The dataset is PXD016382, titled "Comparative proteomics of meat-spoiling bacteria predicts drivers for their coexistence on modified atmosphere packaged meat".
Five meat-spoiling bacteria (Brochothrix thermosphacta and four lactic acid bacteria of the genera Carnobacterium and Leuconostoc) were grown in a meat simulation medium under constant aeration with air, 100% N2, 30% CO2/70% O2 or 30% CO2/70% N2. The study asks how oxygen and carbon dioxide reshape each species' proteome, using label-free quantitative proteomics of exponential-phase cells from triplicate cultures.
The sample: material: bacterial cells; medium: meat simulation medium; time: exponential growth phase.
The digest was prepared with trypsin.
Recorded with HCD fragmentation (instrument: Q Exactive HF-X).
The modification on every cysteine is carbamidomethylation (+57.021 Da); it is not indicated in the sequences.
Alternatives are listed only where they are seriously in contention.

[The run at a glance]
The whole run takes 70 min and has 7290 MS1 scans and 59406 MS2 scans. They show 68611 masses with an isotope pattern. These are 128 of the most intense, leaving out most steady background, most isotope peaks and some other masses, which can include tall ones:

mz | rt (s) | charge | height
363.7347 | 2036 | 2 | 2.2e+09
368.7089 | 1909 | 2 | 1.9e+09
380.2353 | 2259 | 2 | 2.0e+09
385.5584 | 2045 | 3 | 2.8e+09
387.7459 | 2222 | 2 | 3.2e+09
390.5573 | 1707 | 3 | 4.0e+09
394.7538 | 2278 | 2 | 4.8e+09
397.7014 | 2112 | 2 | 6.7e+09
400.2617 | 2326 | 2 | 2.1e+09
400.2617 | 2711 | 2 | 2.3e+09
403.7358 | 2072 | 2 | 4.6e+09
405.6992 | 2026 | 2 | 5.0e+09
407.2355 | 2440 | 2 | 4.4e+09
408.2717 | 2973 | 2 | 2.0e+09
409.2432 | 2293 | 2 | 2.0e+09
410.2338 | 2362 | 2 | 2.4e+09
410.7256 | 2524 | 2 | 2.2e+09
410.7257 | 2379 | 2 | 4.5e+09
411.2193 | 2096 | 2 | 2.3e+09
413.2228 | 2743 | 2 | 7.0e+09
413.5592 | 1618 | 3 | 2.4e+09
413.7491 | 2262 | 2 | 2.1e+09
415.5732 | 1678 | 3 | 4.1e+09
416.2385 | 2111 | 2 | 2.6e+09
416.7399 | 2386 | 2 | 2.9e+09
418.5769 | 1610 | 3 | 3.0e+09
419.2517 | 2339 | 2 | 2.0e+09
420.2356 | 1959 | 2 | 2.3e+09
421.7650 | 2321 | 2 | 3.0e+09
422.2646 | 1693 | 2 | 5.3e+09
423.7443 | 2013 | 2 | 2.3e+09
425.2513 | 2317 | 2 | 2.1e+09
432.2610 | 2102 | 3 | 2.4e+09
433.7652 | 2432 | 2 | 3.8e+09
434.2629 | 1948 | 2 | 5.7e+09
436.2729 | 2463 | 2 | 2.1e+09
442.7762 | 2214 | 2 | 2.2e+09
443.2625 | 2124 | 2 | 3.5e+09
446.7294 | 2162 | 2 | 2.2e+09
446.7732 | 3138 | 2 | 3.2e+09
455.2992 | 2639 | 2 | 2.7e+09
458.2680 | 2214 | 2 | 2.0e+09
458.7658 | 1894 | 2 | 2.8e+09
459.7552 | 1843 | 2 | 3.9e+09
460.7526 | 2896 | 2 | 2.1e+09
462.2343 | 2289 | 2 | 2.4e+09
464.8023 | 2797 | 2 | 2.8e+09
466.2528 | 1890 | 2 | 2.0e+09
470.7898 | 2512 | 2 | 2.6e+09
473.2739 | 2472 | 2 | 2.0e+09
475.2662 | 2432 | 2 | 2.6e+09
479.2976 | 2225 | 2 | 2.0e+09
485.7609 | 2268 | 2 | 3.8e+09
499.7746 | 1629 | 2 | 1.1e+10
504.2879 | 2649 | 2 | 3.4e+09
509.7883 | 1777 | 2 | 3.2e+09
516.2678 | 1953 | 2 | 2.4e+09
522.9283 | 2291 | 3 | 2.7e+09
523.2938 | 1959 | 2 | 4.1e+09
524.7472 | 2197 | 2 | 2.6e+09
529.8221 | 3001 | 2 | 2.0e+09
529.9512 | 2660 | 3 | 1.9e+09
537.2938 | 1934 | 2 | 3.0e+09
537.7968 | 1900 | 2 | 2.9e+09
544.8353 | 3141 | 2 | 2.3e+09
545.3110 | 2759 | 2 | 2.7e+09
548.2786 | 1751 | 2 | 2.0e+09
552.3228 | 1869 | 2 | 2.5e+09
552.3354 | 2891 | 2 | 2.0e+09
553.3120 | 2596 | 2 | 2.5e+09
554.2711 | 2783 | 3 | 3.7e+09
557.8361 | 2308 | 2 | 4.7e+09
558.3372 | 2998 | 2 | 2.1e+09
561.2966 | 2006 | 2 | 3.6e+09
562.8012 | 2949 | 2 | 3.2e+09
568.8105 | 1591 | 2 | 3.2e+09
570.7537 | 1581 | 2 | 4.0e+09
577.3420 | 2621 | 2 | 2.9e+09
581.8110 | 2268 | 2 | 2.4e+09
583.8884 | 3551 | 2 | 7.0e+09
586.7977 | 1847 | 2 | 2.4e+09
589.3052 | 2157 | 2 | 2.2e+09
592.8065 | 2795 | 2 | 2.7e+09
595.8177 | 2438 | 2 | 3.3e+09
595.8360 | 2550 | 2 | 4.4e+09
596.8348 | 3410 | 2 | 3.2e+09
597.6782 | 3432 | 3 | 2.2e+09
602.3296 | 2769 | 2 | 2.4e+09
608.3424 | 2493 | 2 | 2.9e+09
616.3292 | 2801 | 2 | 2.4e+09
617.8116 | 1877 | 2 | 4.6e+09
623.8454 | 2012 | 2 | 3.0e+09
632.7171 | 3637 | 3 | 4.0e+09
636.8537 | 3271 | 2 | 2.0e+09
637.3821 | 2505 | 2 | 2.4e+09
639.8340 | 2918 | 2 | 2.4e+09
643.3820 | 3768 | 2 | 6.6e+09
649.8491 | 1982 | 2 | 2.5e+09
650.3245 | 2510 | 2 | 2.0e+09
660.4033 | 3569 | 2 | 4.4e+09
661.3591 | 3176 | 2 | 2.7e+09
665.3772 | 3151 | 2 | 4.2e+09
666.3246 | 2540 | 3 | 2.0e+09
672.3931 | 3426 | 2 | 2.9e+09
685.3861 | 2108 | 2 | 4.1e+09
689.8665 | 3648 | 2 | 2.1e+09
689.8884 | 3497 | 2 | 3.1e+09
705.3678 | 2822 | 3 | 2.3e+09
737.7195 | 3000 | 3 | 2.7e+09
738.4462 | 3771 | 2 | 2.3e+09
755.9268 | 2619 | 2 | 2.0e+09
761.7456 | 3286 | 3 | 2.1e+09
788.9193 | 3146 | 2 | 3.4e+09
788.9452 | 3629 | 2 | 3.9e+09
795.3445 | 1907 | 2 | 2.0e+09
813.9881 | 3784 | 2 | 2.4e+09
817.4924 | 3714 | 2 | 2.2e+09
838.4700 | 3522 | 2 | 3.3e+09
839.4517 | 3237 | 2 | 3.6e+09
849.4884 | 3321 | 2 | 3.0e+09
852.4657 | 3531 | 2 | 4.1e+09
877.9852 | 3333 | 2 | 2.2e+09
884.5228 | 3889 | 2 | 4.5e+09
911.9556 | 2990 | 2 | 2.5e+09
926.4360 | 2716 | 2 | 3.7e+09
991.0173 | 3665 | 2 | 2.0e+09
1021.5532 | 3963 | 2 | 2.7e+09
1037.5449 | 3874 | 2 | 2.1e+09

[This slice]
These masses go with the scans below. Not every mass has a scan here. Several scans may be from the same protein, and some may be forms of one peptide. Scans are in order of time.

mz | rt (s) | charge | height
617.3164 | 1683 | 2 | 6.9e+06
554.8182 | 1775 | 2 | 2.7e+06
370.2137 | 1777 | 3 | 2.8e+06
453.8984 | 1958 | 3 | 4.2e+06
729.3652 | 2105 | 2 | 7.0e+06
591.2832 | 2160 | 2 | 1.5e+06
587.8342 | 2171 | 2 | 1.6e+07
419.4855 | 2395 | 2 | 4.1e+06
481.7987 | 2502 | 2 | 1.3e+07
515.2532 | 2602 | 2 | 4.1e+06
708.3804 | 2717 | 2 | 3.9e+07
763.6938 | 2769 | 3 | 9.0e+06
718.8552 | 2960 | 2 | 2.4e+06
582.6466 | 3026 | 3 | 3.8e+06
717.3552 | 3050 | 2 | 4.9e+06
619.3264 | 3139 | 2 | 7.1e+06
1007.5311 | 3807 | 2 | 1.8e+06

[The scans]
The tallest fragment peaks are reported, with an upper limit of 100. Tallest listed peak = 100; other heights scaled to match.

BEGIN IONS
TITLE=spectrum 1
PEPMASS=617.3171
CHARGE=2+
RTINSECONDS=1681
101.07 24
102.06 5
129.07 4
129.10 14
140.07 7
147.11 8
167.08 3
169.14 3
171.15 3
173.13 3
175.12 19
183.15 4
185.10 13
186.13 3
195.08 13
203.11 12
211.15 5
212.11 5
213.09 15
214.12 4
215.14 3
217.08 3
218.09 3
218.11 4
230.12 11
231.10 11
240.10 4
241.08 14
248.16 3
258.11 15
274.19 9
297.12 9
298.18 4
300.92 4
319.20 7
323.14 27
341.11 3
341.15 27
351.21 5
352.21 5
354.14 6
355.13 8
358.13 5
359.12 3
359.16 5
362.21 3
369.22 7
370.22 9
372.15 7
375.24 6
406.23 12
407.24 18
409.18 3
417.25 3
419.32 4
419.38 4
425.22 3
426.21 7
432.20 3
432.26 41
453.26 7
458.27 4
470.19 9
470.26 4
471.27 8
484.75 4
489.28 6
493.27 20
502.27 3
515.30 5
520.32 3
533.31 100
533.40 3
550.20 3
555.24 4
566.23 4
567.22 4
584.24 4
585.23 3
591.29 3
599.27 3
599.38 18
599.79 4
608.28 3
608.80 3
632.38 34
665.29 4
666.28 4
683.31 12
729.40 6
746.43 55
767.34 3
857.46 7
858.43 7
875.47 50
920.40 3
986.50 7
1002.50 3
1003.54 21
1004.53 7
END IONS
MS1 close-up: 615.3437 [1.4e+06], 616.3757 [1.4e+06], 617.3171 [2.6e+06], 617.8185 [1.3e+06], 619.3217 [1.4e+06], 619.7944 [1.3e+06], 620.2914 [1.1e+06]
Rank 1: ETQENVTGTVR - 99%
Source protein: Argininosuccinate synthase (argG, A0A1D2L779)
Ions assigned:
| m/z | ion |
|---|---|
| 533.31 | y_5 |
| 746.43 | y_7 |
| 875.47 | y_8 |
| 432.26 | y_4 |
| 632.38 | y_6 |
| 341.15 | b_3-H2O |
| 101.07 | immonium Q |
| 1003.54 | y_9 |
| 493.27 | y_9-H2O++ |
| 175.12 | y_1 |
| 213.09 | b_2-H2O |
| 258.11 | int QE |
| 203.11 | a_2 |
| 683.31 | b_6-H2O |
| 230.12 | int TQ |
| 231.10 | b_2 |
| 274.19 | y_2 |
| 470.19 | b_4-H2O |
| 986.50 | y_9-NH3 |
| 372.15 | int QEN |
| 857.46 | y_8-H2O |
| 375.24 | y_3 |
| 729.40 | y_7-NH3 |
| 354.14 | int QEN-H2O |
| 359.16 | b_3 |
| 102.06 | a_1 |
| 212.11 | int TQ-H2O |
| 515.30 | y_5-H2O |
| 584.24 | b_5-H2O |
| 240.10 | int QE-H2O |
| 214.12 | int NV |
| 585.23 | b_5-NH3 |
| 502.27 | y_9++ |
| 608.80 | prec-NH3++ |
| 186.13 | int NV-CO |

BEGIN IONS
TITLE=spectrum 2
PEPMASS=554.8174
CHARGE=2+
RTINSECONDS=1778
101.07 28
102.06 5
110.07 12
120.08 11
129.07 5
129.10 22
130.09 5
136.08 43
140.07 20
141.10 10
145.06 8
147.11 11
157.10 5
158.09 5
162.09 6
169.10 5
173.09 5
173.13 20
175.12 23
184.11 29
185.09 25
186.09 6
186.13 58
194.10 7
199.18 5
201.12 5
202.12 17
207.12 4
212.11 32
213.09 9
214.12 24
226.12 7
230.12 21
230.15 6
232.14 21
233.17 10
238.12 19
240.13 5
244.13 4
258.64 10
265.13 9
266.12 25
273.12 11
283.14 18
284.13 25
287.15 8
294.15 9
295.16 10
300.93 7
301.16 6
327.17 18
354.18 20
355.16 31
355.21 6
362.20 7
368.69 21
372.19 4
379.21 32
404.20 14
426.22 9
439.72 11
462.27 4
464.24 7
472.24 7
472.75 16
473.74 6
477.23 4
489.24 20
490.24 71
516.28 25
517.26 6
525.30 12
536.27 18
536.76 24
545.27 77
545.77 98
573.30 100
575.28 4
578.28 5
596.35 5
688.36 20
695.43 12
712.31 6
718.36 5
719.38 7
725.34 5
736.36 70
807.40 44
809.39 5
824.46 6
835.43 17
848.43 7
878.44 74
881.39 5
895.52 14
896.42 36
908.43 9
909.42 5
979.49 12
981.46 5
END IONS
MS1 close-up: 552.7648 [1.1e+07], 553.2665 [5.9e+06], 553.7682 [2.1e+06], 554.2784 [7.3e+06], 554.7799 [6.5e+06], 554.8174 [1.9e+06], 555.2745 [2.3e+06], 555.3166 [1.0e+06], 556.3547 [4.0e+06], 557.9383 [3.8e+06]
Rank 1: VNAEVQLHAK - 90%
Source protein: Argininosuccinate synthase (argG, A0A1D2L779)
Ions assigned:
| m/z | ion |
|---|---|
| 186.13 | a_2 |
| 101.07 | immonium Q |
| 214.12 | b_2 |
| 129.10 | y_1-H2O |
| 472.75 | b_9-H2O++ |
| 895.52 | y_8 |
| 695.43 | y_6 |
| 110.07 | immonium H |
| 147.11 | y_1 |
| 355.21 | y_3 |
| 824.46 | y_7 |
| 130.09 | y_1-NH3 |
| 102.06 | immonium E |
| 201.12 | y_2-NH3 |
| 596.35 | y_5 |
Likely interfering peptide: QTAAYGHFGR, 2+, precursor 554.28. Ions: y_1 175.12, b_2 230.12, y_2 232.14, b_3 301.16, y_3 379.21, y_4 516.28, y_5 573.30, y_6 736.36, y_7 807.40, y_8 878.44, y_9 979.49

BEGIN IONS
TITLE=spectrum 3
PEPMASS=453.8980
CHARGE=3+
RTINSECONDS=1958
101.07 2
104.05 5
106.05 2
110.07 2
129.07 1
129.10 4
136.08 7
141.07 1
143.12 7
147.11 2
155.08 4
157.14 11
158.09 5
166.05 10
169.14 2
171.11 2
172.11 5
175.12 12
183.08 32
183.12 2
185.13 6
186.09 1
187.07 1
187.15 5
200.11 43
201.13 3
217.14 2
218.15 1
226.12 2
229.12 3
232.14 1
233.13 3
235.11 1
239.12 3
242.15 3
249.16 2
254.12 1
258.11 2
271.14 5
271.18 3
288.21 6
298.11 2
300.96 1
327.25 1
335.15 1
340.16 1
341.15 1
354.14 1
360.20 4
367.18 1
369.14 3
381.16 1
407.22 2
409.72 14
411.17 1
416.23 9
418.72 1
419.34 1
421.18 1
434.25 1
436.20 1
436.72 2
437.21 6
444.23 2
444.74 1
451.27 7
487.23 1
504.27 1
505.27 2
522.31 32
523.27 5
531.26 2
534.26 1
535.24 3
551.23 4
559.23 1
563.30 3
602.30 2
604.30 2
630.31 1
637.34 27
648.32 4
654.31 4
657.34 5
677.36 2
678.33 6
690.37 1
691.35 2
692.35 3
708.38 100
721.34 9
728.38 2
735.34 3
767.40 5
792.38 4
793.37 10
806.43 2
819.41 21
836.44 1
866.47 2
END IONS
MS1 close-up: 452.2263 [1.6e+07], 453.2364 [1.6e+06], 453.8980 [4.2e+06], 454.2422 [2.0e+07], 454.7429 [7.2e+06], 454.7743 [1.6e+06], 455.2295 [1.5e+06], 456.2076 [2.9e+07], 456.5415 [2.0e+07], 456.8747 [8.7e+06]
Rank 1: NANGHVLMYANR - 90%
Source protein: UvrABC system protein B (uvrB, A0A1D2LJC5)
Ions assigned:
| m/z | ion |
|---|---|
| 819.41 | b_8-H2O |
| 175.12 | y_1 |
| 136.08 | immonium Y |
| 767.40 | y_6 |
| 104.05 | immonium M |
| 523.27 | y_4 |
| 158.09 | a_2 |
| 360.20 | y_3 |
| 654.31 | y_5 |
| 110.07 | immonium H |
| 866.47 | y_7 |
| 186.09 | b_2 |
Likely interfering peptide: AQADAYLR, 2+, precursor 454.24. Ions: b_2 200.11, b_3 271.14, y_2 288.21, y_3 451.27, y_4 522.31, y_5 637.34, y_6 708.38, y_7 836.44

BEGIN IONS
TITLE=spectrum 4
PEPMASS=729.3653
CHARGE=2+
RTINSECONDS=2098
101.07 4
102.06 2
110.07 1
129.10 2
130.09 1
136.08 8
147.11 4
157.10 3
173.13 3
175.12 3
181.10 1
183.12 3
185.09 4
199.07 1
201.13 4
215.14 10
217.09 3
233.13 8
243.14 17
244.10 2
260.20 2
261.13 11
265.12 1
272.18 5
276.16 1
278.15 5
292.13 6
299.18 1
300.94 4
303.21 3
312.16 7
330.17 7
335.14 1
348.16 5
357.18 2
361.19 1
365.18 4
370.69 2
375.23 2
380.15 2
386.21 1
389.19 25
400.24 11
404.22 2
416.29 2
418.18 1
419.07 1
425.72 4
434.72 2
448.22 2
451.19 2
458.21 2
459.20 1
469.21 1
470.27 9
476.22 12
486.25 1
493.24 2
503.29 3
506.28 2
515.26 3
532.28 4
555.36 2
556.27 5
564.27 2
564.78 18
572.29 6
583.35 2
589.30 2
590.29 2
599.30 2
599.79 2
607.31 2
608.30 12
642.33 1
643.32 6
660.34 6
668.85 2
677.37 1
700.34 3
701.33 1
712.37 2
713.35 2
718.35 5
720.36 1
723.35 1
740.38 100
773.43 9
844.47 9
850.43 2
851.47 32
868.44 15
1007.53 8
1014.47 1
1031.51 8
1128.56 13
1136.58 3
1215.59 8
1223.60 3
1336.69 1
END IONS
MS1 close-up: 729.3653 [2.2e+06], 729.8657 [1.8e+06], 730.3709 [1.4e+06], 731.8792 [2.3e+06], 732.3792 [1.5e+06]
Rank 1: LESPYQPAGDQPR - 99%
Source protein: UvrABC system protein B (uvrB, A0A1D2LJC5)
Ions assigned:
| m/z | ion |
|---|---|
| 740.38 | y_7 |
| 389.19 | int PYQ |
| 564.78 | y_10++ |
| 243.14 | b_2 |
| 868.44 | y_8 |
| 1128.56 | y_10 |
| 608.30 | y_11++ |
| 476.22 | int SPYQ |
| 400.24 | y_3 |
| 261.13 | int PY |
| 215.14 | a_2 |
| 136.08 | immonium Y |
| 1215.59 | y_11 |
| 1031.51 | y_9 |
| 233.13 | int PY-CO |
| 330.17 | b_3 |
| 312.16 | b_3-H2O |
| 572.29 | y_5 |
| 643.32 | y_6 |
| 292.13 | int YQ |
| 718.35 | b_6 |
| 272.18 | y_2 |
| 348.16 | int SPY |
| 556.27 | y_10-NH3++ |
| 185.09 | int SP |
| 101.07 | immonium Q |
| 425.72 | y_8-H2O++ |
| 157.10 | int SP-CO |
| 175.12 | y_1 |
| 217.09 | int ES |
| 700.34 | b_6-H2O |
| 244.10 | int DQ |
| 102.06 | immonium E |
| 434.72 | y_8++ |
| 370.69 | y_7++ |
| 599.30 | y_11-H2O++ |
| 590.29 | b_5 |
| 850.43 | y_8-H2O |
| 599.79 | y_11-NH3++ |
| 469.21 | int PAGDQ |
| 199.07 | int ES-H2O |
| 723.35 | y_7-NH3 |
| 1014.47 | y_9-NH3 |
| 720.36 | prec-H2O++ |

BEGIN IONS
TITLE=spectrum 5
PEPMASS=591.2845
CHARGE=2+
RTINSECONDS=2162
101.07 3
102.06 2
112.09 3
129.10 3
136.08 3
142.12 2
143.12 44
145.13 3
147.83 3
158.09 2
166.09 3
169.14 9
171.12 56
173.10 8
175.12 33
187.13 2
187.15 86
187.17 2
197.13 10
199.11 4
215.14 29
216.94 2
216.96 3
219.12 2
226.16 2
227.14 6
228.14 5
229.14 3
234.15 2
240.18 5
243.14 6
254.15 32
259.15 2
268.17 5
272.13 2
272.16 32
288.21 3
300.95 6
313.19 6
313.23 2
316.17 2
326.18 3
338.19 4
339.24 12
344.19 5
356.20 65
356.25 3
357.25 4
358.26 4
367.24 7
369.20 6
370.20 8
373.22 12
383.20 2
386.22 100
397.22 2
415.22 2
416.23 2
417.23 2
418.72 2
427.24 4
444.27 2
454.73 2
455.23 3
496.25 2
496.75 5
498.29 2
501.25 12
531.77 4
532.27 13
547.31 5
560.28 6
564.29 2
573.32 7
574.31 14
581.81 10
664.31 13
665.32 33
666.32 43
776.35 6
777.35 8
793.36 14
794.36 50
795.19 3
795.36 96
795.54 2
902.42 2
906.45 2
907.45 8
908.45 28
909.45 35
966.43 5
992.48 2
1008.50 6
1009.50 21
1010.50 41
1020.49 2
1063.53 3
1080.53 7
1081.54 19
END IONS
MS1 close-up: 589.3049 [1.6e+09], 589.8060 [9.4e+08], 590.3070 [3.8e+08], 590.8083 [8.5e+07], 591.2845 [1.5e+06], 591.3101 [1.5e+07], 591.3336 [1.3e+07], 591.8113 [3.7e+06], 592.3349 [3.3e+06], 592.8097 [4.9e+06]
Rank 1: not identified

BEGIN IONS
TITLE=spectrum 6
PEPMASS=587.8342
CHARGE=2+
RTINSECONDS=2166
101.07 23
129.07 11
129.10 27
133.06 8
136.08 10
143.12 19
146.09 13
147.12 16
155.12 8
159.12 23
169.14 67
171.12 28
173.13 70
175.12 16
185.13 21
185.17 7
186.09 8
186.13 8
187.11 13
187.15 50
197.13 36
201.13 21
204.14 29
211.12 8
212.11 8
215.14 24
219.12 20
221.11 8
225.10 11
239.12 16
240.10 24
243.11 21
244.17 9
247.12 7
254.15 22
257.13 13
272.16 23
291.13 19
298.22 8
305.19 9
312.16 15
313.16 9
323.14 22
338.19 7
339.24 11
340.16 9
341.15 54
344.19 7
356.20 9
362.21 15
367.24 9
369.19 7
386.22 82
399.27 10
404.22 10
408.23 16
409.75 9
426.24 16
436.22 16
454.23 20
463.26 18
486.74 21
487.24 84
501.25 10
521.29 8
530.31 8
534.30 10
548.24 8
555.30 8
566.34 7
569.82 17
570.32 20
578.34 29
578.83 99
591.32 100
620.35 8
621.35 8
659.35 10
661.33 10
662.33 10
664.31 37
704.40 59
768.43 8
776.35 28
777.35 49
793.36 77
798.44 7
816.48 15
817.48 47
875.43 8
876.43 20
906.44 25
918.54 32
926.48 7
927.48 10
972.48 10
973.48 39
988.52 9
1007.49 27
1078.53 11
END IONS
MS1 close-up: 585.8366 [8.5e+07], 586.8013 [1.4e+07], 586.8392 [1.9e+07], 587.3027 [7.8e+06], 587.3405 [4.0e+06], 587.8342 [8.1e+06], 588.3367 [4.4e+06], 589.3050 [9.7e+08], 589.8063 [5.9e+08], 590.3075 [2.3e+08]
Rank 1: QQTLLGATGTGK - 99%
Source protein: UvrABC system protein B (uvrB, A0A1D2LJC5)
Ions assigned:
| m/z | ion |
|---|---|
| 591.32 | y_7 |
| 578.83 | prec-H2O++ |
| 704.40 | y_8 |
| 341.15 | b_3-NH3 |
| 817.48 | y_9 |
| 918.54 | y_10 |
| 204.14 | y_2 |
| 129.10 | y_1-H2O |
| 240.10 | b_2-NH3 |
| 101.07 | a_1 |
| 454.23 | b_4-NH3 |
| 463.26 | y_5 |
| 147.12 | y_1 |
| 239.12 | b_2-H2O |
| 362.21 | y_4 |
| 187.11 | y_2-NH3 |
| 257.13 | b_2 |
| 534.30 | y_6 |
| 340.16 | b_3-H2O |
| 305.19 | y_3 |
| 186.13 | y_2-H2O |
| 566.34 | b_5-H2O |
| 344.19 | y_4-H2O |
Likely interfering peptide: TVPVDIDNDGK, 2+, precursor 586.80. Ions: b_2 201.13, y_5 548.24, y_6 661.33, y_7 776.35, y_9 972.48

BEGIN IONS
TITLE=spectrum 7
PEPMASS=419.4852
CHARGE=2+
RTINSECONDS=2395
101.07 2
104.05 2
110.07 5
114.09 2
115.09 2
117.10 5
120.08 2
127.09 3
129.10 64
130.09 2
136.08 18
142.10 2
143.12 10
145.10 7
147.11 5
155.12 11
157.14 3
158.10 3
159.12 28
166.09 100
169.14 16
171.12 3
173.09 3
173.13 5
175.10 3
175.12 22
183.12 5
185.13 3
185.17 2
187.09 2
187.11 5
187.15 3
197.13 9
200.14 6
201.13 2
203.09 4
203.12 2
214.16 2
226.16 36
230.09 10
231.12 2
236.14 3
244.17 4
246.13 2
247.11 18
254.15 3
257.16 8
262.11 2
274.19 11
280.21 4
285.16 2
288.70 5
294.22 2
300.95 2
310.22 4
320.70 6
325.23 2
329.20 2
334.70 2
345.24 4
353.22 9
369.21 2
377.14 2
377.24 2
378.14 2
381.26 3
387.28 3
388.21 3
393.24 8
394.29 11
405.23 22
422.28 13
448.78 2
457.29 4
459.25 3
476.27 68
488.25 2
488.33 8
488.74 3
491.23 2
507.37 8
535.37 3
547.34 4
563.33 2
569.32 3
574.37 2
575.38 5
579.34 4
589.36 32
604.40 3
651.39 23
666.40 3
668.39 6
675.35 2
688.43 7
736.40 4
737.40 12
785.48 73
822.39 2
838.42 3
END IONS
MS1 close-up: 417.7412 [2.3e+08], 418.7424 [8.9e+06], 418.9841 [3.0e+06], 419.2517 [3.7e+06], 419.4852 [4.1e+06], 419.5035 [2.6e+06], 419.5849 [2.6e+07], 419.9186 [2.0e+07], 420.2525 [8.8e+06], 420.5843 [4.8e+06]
Rank 1: not identified

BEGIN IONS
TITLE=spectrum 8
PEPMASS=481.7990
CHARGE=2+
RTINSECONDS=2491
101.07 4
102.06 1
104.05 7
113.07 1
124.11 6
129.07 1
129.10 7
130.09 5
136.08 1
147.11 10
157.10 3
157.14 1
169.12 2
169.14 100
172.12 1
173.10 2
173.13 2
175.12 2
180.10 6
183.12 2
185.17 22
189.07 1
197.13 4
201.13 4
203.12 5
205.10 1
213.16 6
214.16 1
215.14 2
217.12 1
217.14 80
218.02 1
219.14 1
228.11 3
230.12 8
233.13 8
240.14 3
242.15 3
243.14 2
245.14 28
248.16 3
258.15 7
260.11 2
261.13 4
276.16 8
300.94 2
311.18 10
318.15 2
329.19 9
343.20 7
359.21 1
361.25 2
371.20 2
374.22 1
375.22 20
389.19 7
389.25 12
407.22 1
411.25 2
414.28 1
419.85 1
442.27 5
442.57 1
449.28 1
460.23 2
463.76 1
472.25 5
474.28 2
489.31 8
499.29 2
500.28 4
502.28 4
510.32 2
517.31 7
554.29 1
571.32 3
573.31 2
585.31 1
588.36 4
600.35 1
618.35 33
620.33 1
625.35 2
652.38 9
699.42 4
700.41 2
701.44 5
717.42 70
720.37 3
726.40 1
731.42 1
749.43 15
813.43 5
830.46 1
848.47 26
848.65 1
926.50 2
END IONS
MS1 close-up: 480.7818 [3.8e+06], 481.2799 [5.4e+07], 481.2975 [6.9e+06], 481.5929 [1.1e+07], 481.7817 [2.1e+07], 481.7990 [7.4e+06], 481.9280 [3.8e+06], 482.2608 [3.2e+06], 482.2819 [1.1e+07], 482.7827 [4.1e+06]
Rank 1: VLPYGAITK selected as M+1 - 90%
Source protein: Dihydroorotase (pyrC, A0A1D2LDK1)
Ions assigned:
| m/z | ion |
|---|---|
| 185.17 | a_2 |
| 375.22 | y_7++ |
| 749.43 | y_7 |
| 147.11 | y_1 |
| 652.38 | y_6 |
| 489.31 | y_5 |
| 129.10 | y_1-H2O |
| 213.16 | b_2 |
| 130.09 | y_1-NH3 |
| 248.16 | y_2 |
| 361.25 | y_3 |
| 136.08 | immonium Y |
| 414.28 | y_4-H2O |
| 731.42 | y_7-H2O |

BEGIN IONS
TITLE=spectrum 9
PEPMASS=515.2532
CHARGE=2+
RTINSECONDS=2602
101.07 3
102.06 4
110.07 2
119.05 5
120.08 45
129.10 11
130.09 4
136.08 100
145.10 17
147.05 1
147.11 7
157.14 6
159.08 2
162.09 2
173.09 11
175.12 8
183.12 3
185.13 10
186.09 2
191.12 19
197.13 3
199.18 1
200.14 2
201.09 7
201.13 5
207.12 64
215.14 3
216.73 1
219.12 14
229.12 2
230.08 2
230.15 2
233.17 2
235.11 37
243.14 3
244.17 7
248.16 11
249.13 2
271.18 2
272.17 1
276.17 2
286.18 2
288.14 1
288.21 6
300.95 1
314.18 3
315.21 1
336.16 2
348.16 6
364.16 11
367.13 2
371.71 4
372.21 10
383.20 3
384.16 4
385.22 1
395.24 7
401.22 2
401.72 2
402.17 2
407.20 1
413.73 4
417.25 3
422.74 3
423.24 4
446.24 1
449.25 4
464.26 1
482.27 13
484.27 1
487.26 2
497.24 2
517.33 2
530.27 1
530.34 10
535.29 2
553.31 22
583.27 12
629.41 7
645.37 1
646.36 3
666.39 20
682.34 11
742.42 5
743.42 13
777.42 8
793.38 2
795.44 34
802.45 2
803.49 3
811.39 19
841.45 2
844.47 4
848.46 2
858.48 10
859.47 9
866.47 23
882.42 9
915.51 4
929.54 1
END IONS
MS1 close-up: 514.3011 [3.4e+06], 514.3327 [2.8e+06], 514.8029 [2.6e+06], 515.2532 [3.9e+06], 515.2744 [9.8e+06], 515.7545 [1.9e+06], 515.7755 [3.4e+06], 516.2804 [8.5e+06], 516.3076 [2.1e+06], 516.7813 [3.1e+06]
Rank 1: FAEVCFTR - 99%
Source protein: 6-phospho-beta-glucosidase (CNY62_08265, A0A1D2LVZ2)
Ions assigned:
| m/z | ion |
|---|---|
| 120.08 | immonium F |
| 191.12 | a_2 |
| 811.39 | y_6 |
| 219.12 | b_2 |
| 583.27 | y_4 |
| 682.34 | y_5 |
| 882.42 | y_7 |
| 175.12 | y_1 |
| 348.16 | b_3 |
| 423.24 | y_3 |
| 102.06 | immonium E |
| 793.38 | y_6-H2O |
| 276.17 | y_2 |
Likely interfering peptide: YAELASFTK, 2+, precursor 515.27. Ions: y_1 147.11, b_2 235.11, y_2 248.16, b_3 364.16, y_3 395.24, y_4 482.27, y_5 553.31, y_6 666.39, y_7 795.44, y_8 866.47

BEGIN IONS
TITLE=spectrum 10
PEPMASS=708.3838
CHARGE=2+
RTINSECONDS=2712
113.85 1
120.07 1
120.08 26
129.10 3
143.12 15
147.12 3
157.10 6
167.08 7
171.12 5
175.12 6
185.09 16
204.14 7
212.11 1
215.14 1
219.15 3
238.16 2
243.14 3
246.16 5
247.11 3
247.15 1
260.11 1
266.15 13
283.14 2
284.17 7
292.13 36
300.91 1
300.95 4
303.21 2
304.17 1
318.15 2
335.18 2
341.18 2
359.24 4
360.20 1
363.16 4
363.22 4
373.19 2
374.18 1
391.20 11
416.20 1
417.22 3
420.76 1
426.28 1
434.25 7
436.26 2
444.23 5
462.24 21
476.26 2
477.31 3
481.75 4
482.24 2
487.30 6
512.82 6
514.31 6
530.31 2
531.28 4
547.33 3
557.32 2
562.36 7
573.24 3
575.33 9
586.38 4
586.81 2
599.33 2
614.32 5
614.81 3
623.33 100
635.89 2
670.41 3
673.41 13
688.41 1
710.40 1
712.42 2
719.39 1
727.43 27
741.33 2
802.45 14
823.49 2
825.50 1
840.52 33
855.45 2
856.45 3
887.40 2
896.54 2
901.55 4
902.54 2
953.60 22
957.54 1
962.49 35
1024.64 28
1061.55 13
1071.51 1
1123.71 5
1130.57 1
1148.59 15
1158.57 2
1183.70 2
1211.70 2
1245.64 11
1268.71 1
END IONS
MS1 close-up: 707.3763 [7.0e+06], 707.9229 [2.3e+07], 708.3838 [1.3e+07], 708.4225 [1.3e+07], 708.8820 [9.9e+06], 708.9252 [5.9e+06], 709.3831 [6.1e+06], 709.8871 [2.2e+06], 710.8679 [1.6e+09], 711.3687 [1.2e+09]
Rank 1: GIPSVCESVQIAR - 90%
Source protein: Dihydroorotase (pyrC, A0A1D2LDK1)
Ions assigned:
| m/z | ion |
|---|---|
| 623.33 | y_11++ |
| 962.49 | y_8 |
| 143.12 | a_2 |
| 1148.59 | y_10 |
| 802.45 | y_7 |
| 1061.55 | y_9 |
| 266.15 | int PSV-H2O |
| 673.41 | y_6 |
| 1245.64 | y_11 |
| 284.17 | int PSV |
| 487.30 | y_4 |
| 175.12 | y_1 |
| 246.16 | y_2 |
| 614.32 | y_11-H2O++ |
| 171.12 | b_2 |
| 481.75 | y_8++ |
| 531.28 | y_9++ |
| 359.24 | y_3 |
| 614.81 | y_11-NH3++ |
| 573.24 | int PSVCE |
| 436.26 | b_5-H2O |
| 1130.57 | y_10-H2O |

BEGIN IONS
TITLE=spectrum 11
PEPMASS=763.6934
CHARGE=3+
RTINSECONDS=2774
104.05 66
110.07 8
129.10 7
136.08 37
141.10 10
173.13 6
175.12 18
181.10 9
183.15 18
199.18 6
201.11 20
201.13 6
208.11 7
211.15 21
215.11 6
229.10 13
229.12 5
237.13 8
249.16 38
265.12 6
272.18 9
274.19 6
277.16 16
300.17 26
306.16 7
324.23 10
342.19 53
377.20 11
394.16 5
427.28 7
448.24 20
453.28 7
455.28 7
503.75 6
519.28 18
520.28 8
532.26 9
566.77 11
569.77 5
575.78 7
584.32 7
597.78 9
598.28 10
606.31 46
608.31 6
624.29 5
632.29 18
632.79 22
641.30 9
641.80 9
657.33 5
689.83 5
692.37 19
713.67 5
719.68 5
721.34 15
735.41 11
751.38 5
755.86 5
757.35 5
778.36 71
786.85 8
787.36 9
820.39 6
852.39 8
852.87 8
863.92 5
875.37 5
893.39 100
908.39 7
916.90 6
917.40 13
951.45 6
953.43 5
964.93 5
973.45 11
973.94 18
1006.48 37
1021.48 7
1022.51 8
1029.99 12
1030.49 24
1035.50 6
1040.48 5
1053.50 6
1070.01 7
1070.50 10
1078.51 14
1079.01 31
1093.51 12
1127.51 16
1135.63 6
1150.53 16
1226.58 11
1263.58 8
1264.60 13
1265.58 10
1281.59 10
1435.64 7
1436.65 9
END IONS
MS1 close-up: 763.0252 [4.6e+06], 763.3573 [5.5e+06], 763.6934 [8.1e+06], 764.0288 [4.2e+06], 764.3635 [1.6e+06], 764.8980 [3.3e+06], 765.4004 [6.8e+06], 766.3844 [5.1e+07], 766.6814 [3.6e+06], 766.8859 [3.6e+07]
Rank 1: none found

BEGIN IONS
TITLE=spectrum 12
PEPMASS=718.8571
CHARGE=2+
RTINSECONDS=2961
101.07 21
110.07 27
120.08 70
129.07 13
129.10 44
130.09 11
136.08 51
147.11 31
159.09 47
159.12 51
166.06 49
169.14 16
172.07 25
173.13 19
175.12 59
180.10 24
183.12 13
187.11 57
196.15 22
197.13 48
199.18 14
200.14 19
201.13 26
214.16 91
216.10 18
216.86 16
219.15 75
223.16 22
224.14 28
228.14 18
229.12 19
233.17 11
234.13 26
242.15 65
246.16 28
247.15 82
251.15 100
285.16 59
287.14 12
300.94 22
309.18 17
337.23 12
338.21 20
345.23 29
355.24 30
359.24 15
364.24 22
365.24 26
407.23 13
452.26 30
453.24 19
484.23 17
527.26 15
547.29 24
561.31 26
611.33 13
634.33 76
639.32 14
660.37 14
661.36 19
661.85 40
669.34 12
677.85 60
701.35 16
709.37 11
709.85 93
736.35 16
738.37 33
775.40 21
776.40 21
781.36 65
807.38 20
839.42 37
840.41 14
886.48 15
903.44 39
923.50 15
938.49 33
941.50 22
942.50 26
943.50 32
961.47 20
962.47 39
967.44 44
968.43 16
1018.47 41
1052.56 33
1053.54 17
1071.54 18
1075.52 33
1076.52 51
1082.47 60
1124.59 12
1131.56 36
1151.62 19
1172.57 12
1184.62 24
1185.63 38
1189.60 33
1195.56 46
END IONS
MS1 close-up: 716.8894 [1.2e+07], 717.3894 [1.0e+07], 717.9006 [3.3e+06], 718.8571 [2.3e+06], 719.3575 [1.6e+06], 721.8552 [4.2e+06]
Rank 1: QLLDWM[Oxidation]SSDVAR - 99%
Source protein: Dihydroorotase (pyrC, A0A1D2LDK1)
Ions assigned:
| m/z | ion |
|---|---|
| 709.85 | prec-H2O++ |
| 214.16 | a_2 |
| 634.33 | y_6 |
| 781.36 | y_7 |
| 242.15 | b_2 |
| 1082.47 | y_9 |
| 175.12 | y_1 |
| 159.09 | immonium W |
| 1195.56 | y_10 |
| 967.44 | y_8 |
| 1018.47 | y_9-CH4SO |
| 903.44 | y_8-CH4SO |
| 1131.56 | y_10-CH4SO |
| 452.26 | b_4-H2O |
| 355.24 | b_3 |
| 345.23 | y_3 |
| 246.16 | y_2 |
| 224.14 | b_2-H2O |
| 547.29 | y_5 |
| 101.07 | a_1 |
| 338.21 | b_3-NH3 |
| 453.24 | b_4-NH3 |
| 484.23 | y_8++ |
| 639.32 | b_5-NH3 |
| 337.23 | b_3-H2O |
Likely interfering peptide: VFLNGEDVSDAIR, 2+, precursor 717.88. Ions: b_2 247.15, y_3 359.24, y_5 561.31, y_7 775.40, b_9 961.47, y_10 1075.52

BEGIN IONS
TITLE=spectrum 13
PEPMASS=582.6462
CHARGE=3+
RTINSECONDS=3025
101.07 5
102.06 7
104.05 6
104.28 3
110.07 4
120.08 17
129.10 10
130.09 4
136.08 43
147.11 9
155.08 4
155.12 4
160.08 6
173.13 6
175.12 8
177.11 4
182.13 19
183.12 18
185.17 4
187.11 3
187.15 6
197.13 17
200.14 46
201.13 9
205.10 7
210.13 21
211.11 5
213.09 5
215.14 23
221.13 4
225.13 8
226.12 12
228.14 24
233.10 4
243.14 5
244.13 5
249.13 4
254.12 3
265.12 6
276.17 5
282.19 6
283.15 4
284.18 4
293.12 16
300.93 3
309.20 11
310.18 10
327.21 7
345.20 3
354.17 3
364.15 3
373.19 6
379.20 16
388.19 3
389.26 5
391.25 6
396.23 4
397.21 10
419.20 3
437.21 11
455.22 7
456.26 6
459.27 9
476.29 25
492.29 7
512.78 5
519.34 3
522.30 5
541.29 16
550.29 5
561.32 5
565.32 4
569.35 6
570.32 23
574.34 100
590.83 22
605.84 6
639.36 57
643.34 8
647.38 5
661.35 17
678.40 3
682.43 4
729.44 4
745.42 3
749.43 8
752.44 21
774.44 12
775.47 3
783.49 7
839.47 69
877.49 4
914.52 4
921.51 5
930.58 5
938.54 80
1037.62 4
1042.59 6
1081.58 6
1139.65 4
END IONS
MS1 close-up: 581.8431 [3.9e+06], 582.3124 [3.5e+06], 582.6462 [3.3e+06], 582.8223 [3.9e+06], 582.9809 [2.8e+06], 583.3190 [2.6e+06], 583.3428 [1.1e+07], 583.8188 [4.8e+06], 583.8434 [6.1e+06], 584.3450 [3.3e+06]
Rank 1: ELYEAPGAMTLITAHK selected as M+1 - 99%
Source protein: Argininosuccinate synthase (argG, A0A1D2L779)
Ions assigned:
| m/z | ion |
|---|---|
| 136.08 | immonium Y |
| 570.32 | y_11++ |
| 215.14 | a_2 |
| 129.10 | y_1-H2O |
| 147.11 | y_1 |
| 225.13 | b_2-H2O |
| 102.06 | a_1 |
| 783.49 | y_7 |
| 104.05 | immonium M |
| 456.26 | y_4 |
| 569.35 | y_5 |
| 1042.59 | y_10 |
| 605.84 | y_12++ |
| 243.14 | b_2 |
| 561.32 | y_11-H2O++ |
| 276.17 | y_5-H2O++ |
| 130.09 | y_1-NH3 |
| 914.52 | y_8 |
| 110.07 | immonium H |
| 682.43 | y_6 |
| 284.18 | y_2 |
| 1139.65 | y_11 |
| 388.19 | b_3-H2O |

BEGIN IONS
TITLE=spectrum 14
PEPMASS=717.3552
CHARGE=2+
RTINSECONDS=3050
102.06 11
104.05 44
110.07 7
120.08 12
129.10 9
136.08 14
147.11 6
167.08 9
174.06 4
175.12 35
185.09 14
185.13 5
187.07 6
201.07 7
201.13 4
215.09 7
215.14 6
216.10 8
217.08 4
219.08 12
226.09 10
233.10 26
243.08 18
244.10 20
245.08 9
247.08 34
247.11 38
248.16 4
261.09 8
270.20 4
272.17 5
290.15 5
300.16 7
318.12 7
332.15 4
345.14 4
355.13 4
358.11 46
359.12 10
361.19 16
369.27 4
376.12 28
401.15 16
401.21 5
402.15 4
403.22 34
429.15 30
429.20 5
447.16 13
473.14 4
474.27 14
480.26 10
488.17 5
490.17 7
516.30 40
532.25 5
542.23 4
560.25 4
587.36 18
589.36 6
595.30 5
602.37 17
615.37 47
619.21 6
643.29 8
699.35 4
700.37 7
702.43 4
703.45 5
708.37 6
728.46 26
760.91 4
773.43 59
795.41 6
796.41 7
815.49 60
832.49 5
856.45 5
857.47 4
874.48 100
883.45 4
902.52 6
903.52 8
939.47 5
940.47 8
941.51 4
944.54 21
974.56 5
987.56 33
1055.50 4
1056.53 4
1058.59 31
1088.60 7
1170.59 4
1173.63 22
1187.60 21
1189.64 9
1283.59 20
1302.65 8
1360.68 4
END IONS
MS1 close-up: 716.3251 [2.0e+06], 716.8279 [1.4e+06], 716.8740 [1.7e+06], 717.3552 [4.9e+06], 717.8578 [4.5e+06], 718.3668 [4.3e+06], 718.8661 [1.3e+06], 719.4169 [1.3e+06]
Rank 1: EMDALTGEIIADR - 90%
Source protein: UvrABC system protein B (uvrB, A0A1D2LJC5)
Ions assigned:
| m/z | ion |
|---|---|
| 874.48 | y_8 |
| 773.43 | y_7 |
| 358.11 | b_3-H2O |
| 104.05 | immonium M |
| 175.12 | y_1 |
| 247.08 | int MD |
| 987.56 | y_9 |
| 1058.59 | y_10 |
| 429.15 | b_4-H2O |
| 376.12 | b_3 |
| 233.10 | a_2 |
| 1173.63 | y_11 |
| 587.36 | y_5 |
| 243.08 | b_2-H2O |
| 361.19 | y_3 |
| 474.27 | y_4 |
| 447.16 | b_4 |
| 219.08 | int MD-CO |
| 102.06 | a_1 |
| 261.09 | b_2 |
| 643.29 | b_6-H2O |
| 318.12 | int MDA |
| 300.16 | int DAL |
| 215.14 | int LT |
| 187.07 | int DA |
| 401.21 | int DALT |
| 290.15 | y_2 |
| 185.13 | int AL |
| 542.23 | b_5-H2O |

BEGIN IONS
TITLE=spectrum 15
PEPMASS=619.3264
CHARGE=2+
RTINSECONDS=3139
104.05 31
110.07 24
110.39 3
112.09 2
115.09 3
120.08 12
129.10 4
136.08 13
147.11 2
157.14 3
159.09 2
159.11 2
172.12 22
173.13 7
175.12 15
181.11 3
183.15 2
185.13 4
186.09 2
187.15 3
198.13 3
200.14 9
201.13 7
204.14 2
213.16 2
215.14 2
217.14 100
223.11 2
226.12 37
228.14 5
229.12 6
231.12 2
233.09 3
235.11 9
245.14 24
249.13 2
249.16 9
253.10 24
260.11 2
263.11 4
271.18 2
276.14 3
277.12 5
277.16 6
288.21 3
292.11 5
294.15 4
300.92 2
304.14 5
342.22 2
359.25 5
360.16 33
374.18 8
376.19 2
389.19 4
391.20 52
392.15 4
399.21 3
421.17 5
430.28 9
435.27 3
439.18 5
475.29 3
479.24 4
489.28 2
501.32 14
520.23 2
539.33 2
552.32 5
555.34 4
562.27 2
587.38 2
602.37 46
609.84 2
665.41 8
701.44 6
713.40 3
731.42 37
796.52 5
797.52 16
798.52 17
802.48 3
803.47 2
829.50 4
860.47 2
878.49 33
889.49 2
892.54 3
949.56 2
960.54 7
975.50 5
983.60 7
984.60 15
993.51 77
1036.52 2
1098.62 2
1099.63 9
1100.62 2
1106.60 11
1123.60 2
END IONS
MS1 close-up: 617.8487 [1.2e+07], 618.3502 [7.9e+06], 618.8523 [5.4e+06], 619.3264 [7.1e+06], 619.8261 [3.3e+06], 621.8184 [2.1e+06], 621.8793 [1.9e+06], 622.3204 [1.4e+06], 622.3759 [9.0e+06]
Rank 1: MLDFETAAAIR - 99%
Source protein: UvrABC system protein B (uvrB, A0A1D2LJC5)
Ions assigned:
| m/z | ion |
|---|---|
| 217.14 | a_2 |
| 993.51 | y_9 |
| 602.37 | y_6 |
| 731.42 | y_7 |
| 878.49 | y_8 |
| 360.16 | b_3 |
| 104.05 | immonium M |
| 245.14 | b_2 |
| 175.12 | y_1 |
| 501.32 | y_5 |
| 120.08 | immonium F |
| 1106.60 | y_10 |
| 430.28 | y_4 |
| 235.11 | int DF-CO |
| 201.13 | int LD-CO |
| 229.12 | int LD |
| 277.12 | int FE |
| 359.25 | y_3 |
| 975.50 | y_9-H2O |
| 263.11 | int DF |
| 185.13 | int AI |
| 392.15 | int DFE |
| 288.21 | y_2 |
| 157.14 | int AI-CO |
| 713.40 | y_7-H2O |
| 112.09 | immonium R-NH3 |
| 376.19 | int LDF |
| 342.22 | y_3-NH3 |
| 271.18 | y_2-NH3 |
| 249.13 | int FE-CO |
| 860.47 | y_8-H2O |
Likely interfering peptide: IYMQVINSLR, 2+, precursor 618.85. Ions: b_2 277.16, y_4 489.28, y_6 701.44, y_7 829.50, y_8 960.54, y_9 1123.60

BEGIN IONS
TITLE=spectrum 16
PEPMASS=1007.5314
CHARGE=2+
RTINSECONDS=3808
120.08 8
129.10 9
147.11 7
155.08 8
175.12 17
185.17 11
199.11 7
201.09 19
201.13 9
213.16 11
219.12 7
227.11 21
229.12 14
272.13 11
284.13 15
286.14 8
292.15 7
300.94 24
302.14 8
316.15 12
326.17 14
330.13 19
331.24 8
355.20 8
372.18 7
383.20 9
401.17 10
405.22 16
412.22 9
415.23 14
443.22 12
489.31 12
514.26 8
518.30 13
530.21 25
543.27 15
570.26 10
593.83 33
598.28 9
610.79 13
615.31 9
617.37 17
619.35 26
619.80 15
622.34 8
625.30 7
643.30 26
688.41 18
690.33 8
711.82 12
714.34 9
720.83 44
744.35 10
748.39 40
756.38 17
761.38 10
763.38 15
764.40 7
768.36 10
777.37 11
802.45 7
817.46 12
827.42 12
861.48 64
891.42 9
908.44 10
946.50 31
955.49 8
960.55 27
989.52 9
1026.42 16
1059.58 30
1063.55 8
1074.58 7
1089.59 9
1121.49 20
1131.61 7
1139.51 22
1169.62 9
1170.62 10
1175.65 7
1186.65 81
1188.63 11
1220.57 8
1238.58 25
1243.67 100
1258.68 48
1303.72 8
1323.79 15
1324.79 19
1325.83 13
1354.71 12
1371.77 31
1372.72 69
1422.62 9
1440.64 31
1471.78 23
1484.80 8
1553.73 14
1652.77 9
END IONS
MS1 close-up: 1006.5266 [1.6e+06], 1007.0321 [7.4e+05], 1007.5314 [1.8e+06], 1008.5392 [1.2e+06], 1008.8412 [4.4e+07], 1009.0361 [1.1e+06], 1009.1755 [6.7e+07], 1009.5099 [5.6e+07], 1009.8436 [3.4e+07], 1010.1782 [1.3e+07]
Rank 1: AEAEEILAQLEEAGASAAIK - 75% / another sequence or form - 25%
Ions assigned:
| m/z | ion |
|---|---|
| 1258.68 | y_13 |
| 946.50 | y_10 |
| 1371.77 | y_14 |
| 1059.58 | y_11 |
| 643.30 | b_6 |
| 530.21 | b_5 |
| 330.13 | int EAE |
| 201.09 | b_2 |
| 688.41 | y_8 |
| 756.38 | b_7 |
| 617.37 | y_7 |
| 817.46 | y_9 |
| 827.42 | b_8 |
| 443.22 | int AEEI |
| 489.31 | y_5 |
| 272.13 | b_3 |
| 401.17 | b_4 |
| 1170.62 | y_12-NH3 |
| 129.10 | y_1-H2O |
| 615.31 | a_6 |
| 1169.62 | y_12-H2O |
| 331.24 | y_3 |
| 955.49 | b_9 |
| 625.30 | b_6-H2O |
| 147.11 | y_1 |
| 372.18 | int EEI |

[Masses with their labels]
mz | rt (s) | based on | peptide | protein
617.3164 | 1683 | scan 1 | ETQENVTGTVR | argG
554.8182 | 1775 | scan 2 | VNAEVQLHAK | argG
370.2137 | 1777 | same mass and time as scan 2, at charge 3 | VNAEVQLHAK | argG
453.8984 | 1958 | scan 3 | NANGHVLMYANR | uvrB
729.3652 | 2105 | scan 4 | LESPYQPAGDQPR | uvrB
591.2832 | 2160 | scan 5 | unlabelled | -
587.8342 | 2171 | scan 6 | QQTLLGATGTGK | uvrB
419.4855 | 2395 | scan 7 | unlabelled | -
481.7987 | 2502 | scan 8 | VLPYGAITK selected as M+1 | pyrC
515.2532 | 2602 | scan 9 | FAEVCFTR | 6-phospho-beta-glucosidase (A0A1D2LVZ2)
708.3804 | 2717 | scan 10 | GIPSVCESVQIAR | pyrC
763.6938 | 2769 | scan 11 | unlabelled | -
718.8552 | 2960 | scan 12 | QLLDWM[Oxidation]SSDVAR | pyrC
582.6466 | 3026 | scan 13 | ELYEAPGAMTLITAHK selected as M+1 | argG
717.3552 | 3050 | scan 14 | EMDALTGEIIADR | uvrB
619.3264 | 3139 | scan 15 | MLDFETAAAIR | uvrB
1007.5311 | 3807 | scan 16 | AEAEEILAQLEEAGASAAIK (uncertain) | -

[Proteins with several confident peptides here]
- Scans 1, 2 and 13: 3 peptides of Argininosuccinate synthase (argG, A0A1D2L779). These scans cover residues 269-284, 329-339 and 390-399 of its 404 residues.
- Scans 3, 4, 6, 14 and 15: 5 peptides of UvrABC system protein B (uvrB, A0A1D2LJC5). These scans cover residues 8-20, 35-46, 227-239, 545-556 and 630-640 of its 653 residues.
- Scans 8, 10 and 12: 3 peptides of Dihydroorotase (pyrC, A0A1D2LDK1). These scans cover residues 119-127, 207-219 and 352-363 of its 428 residues.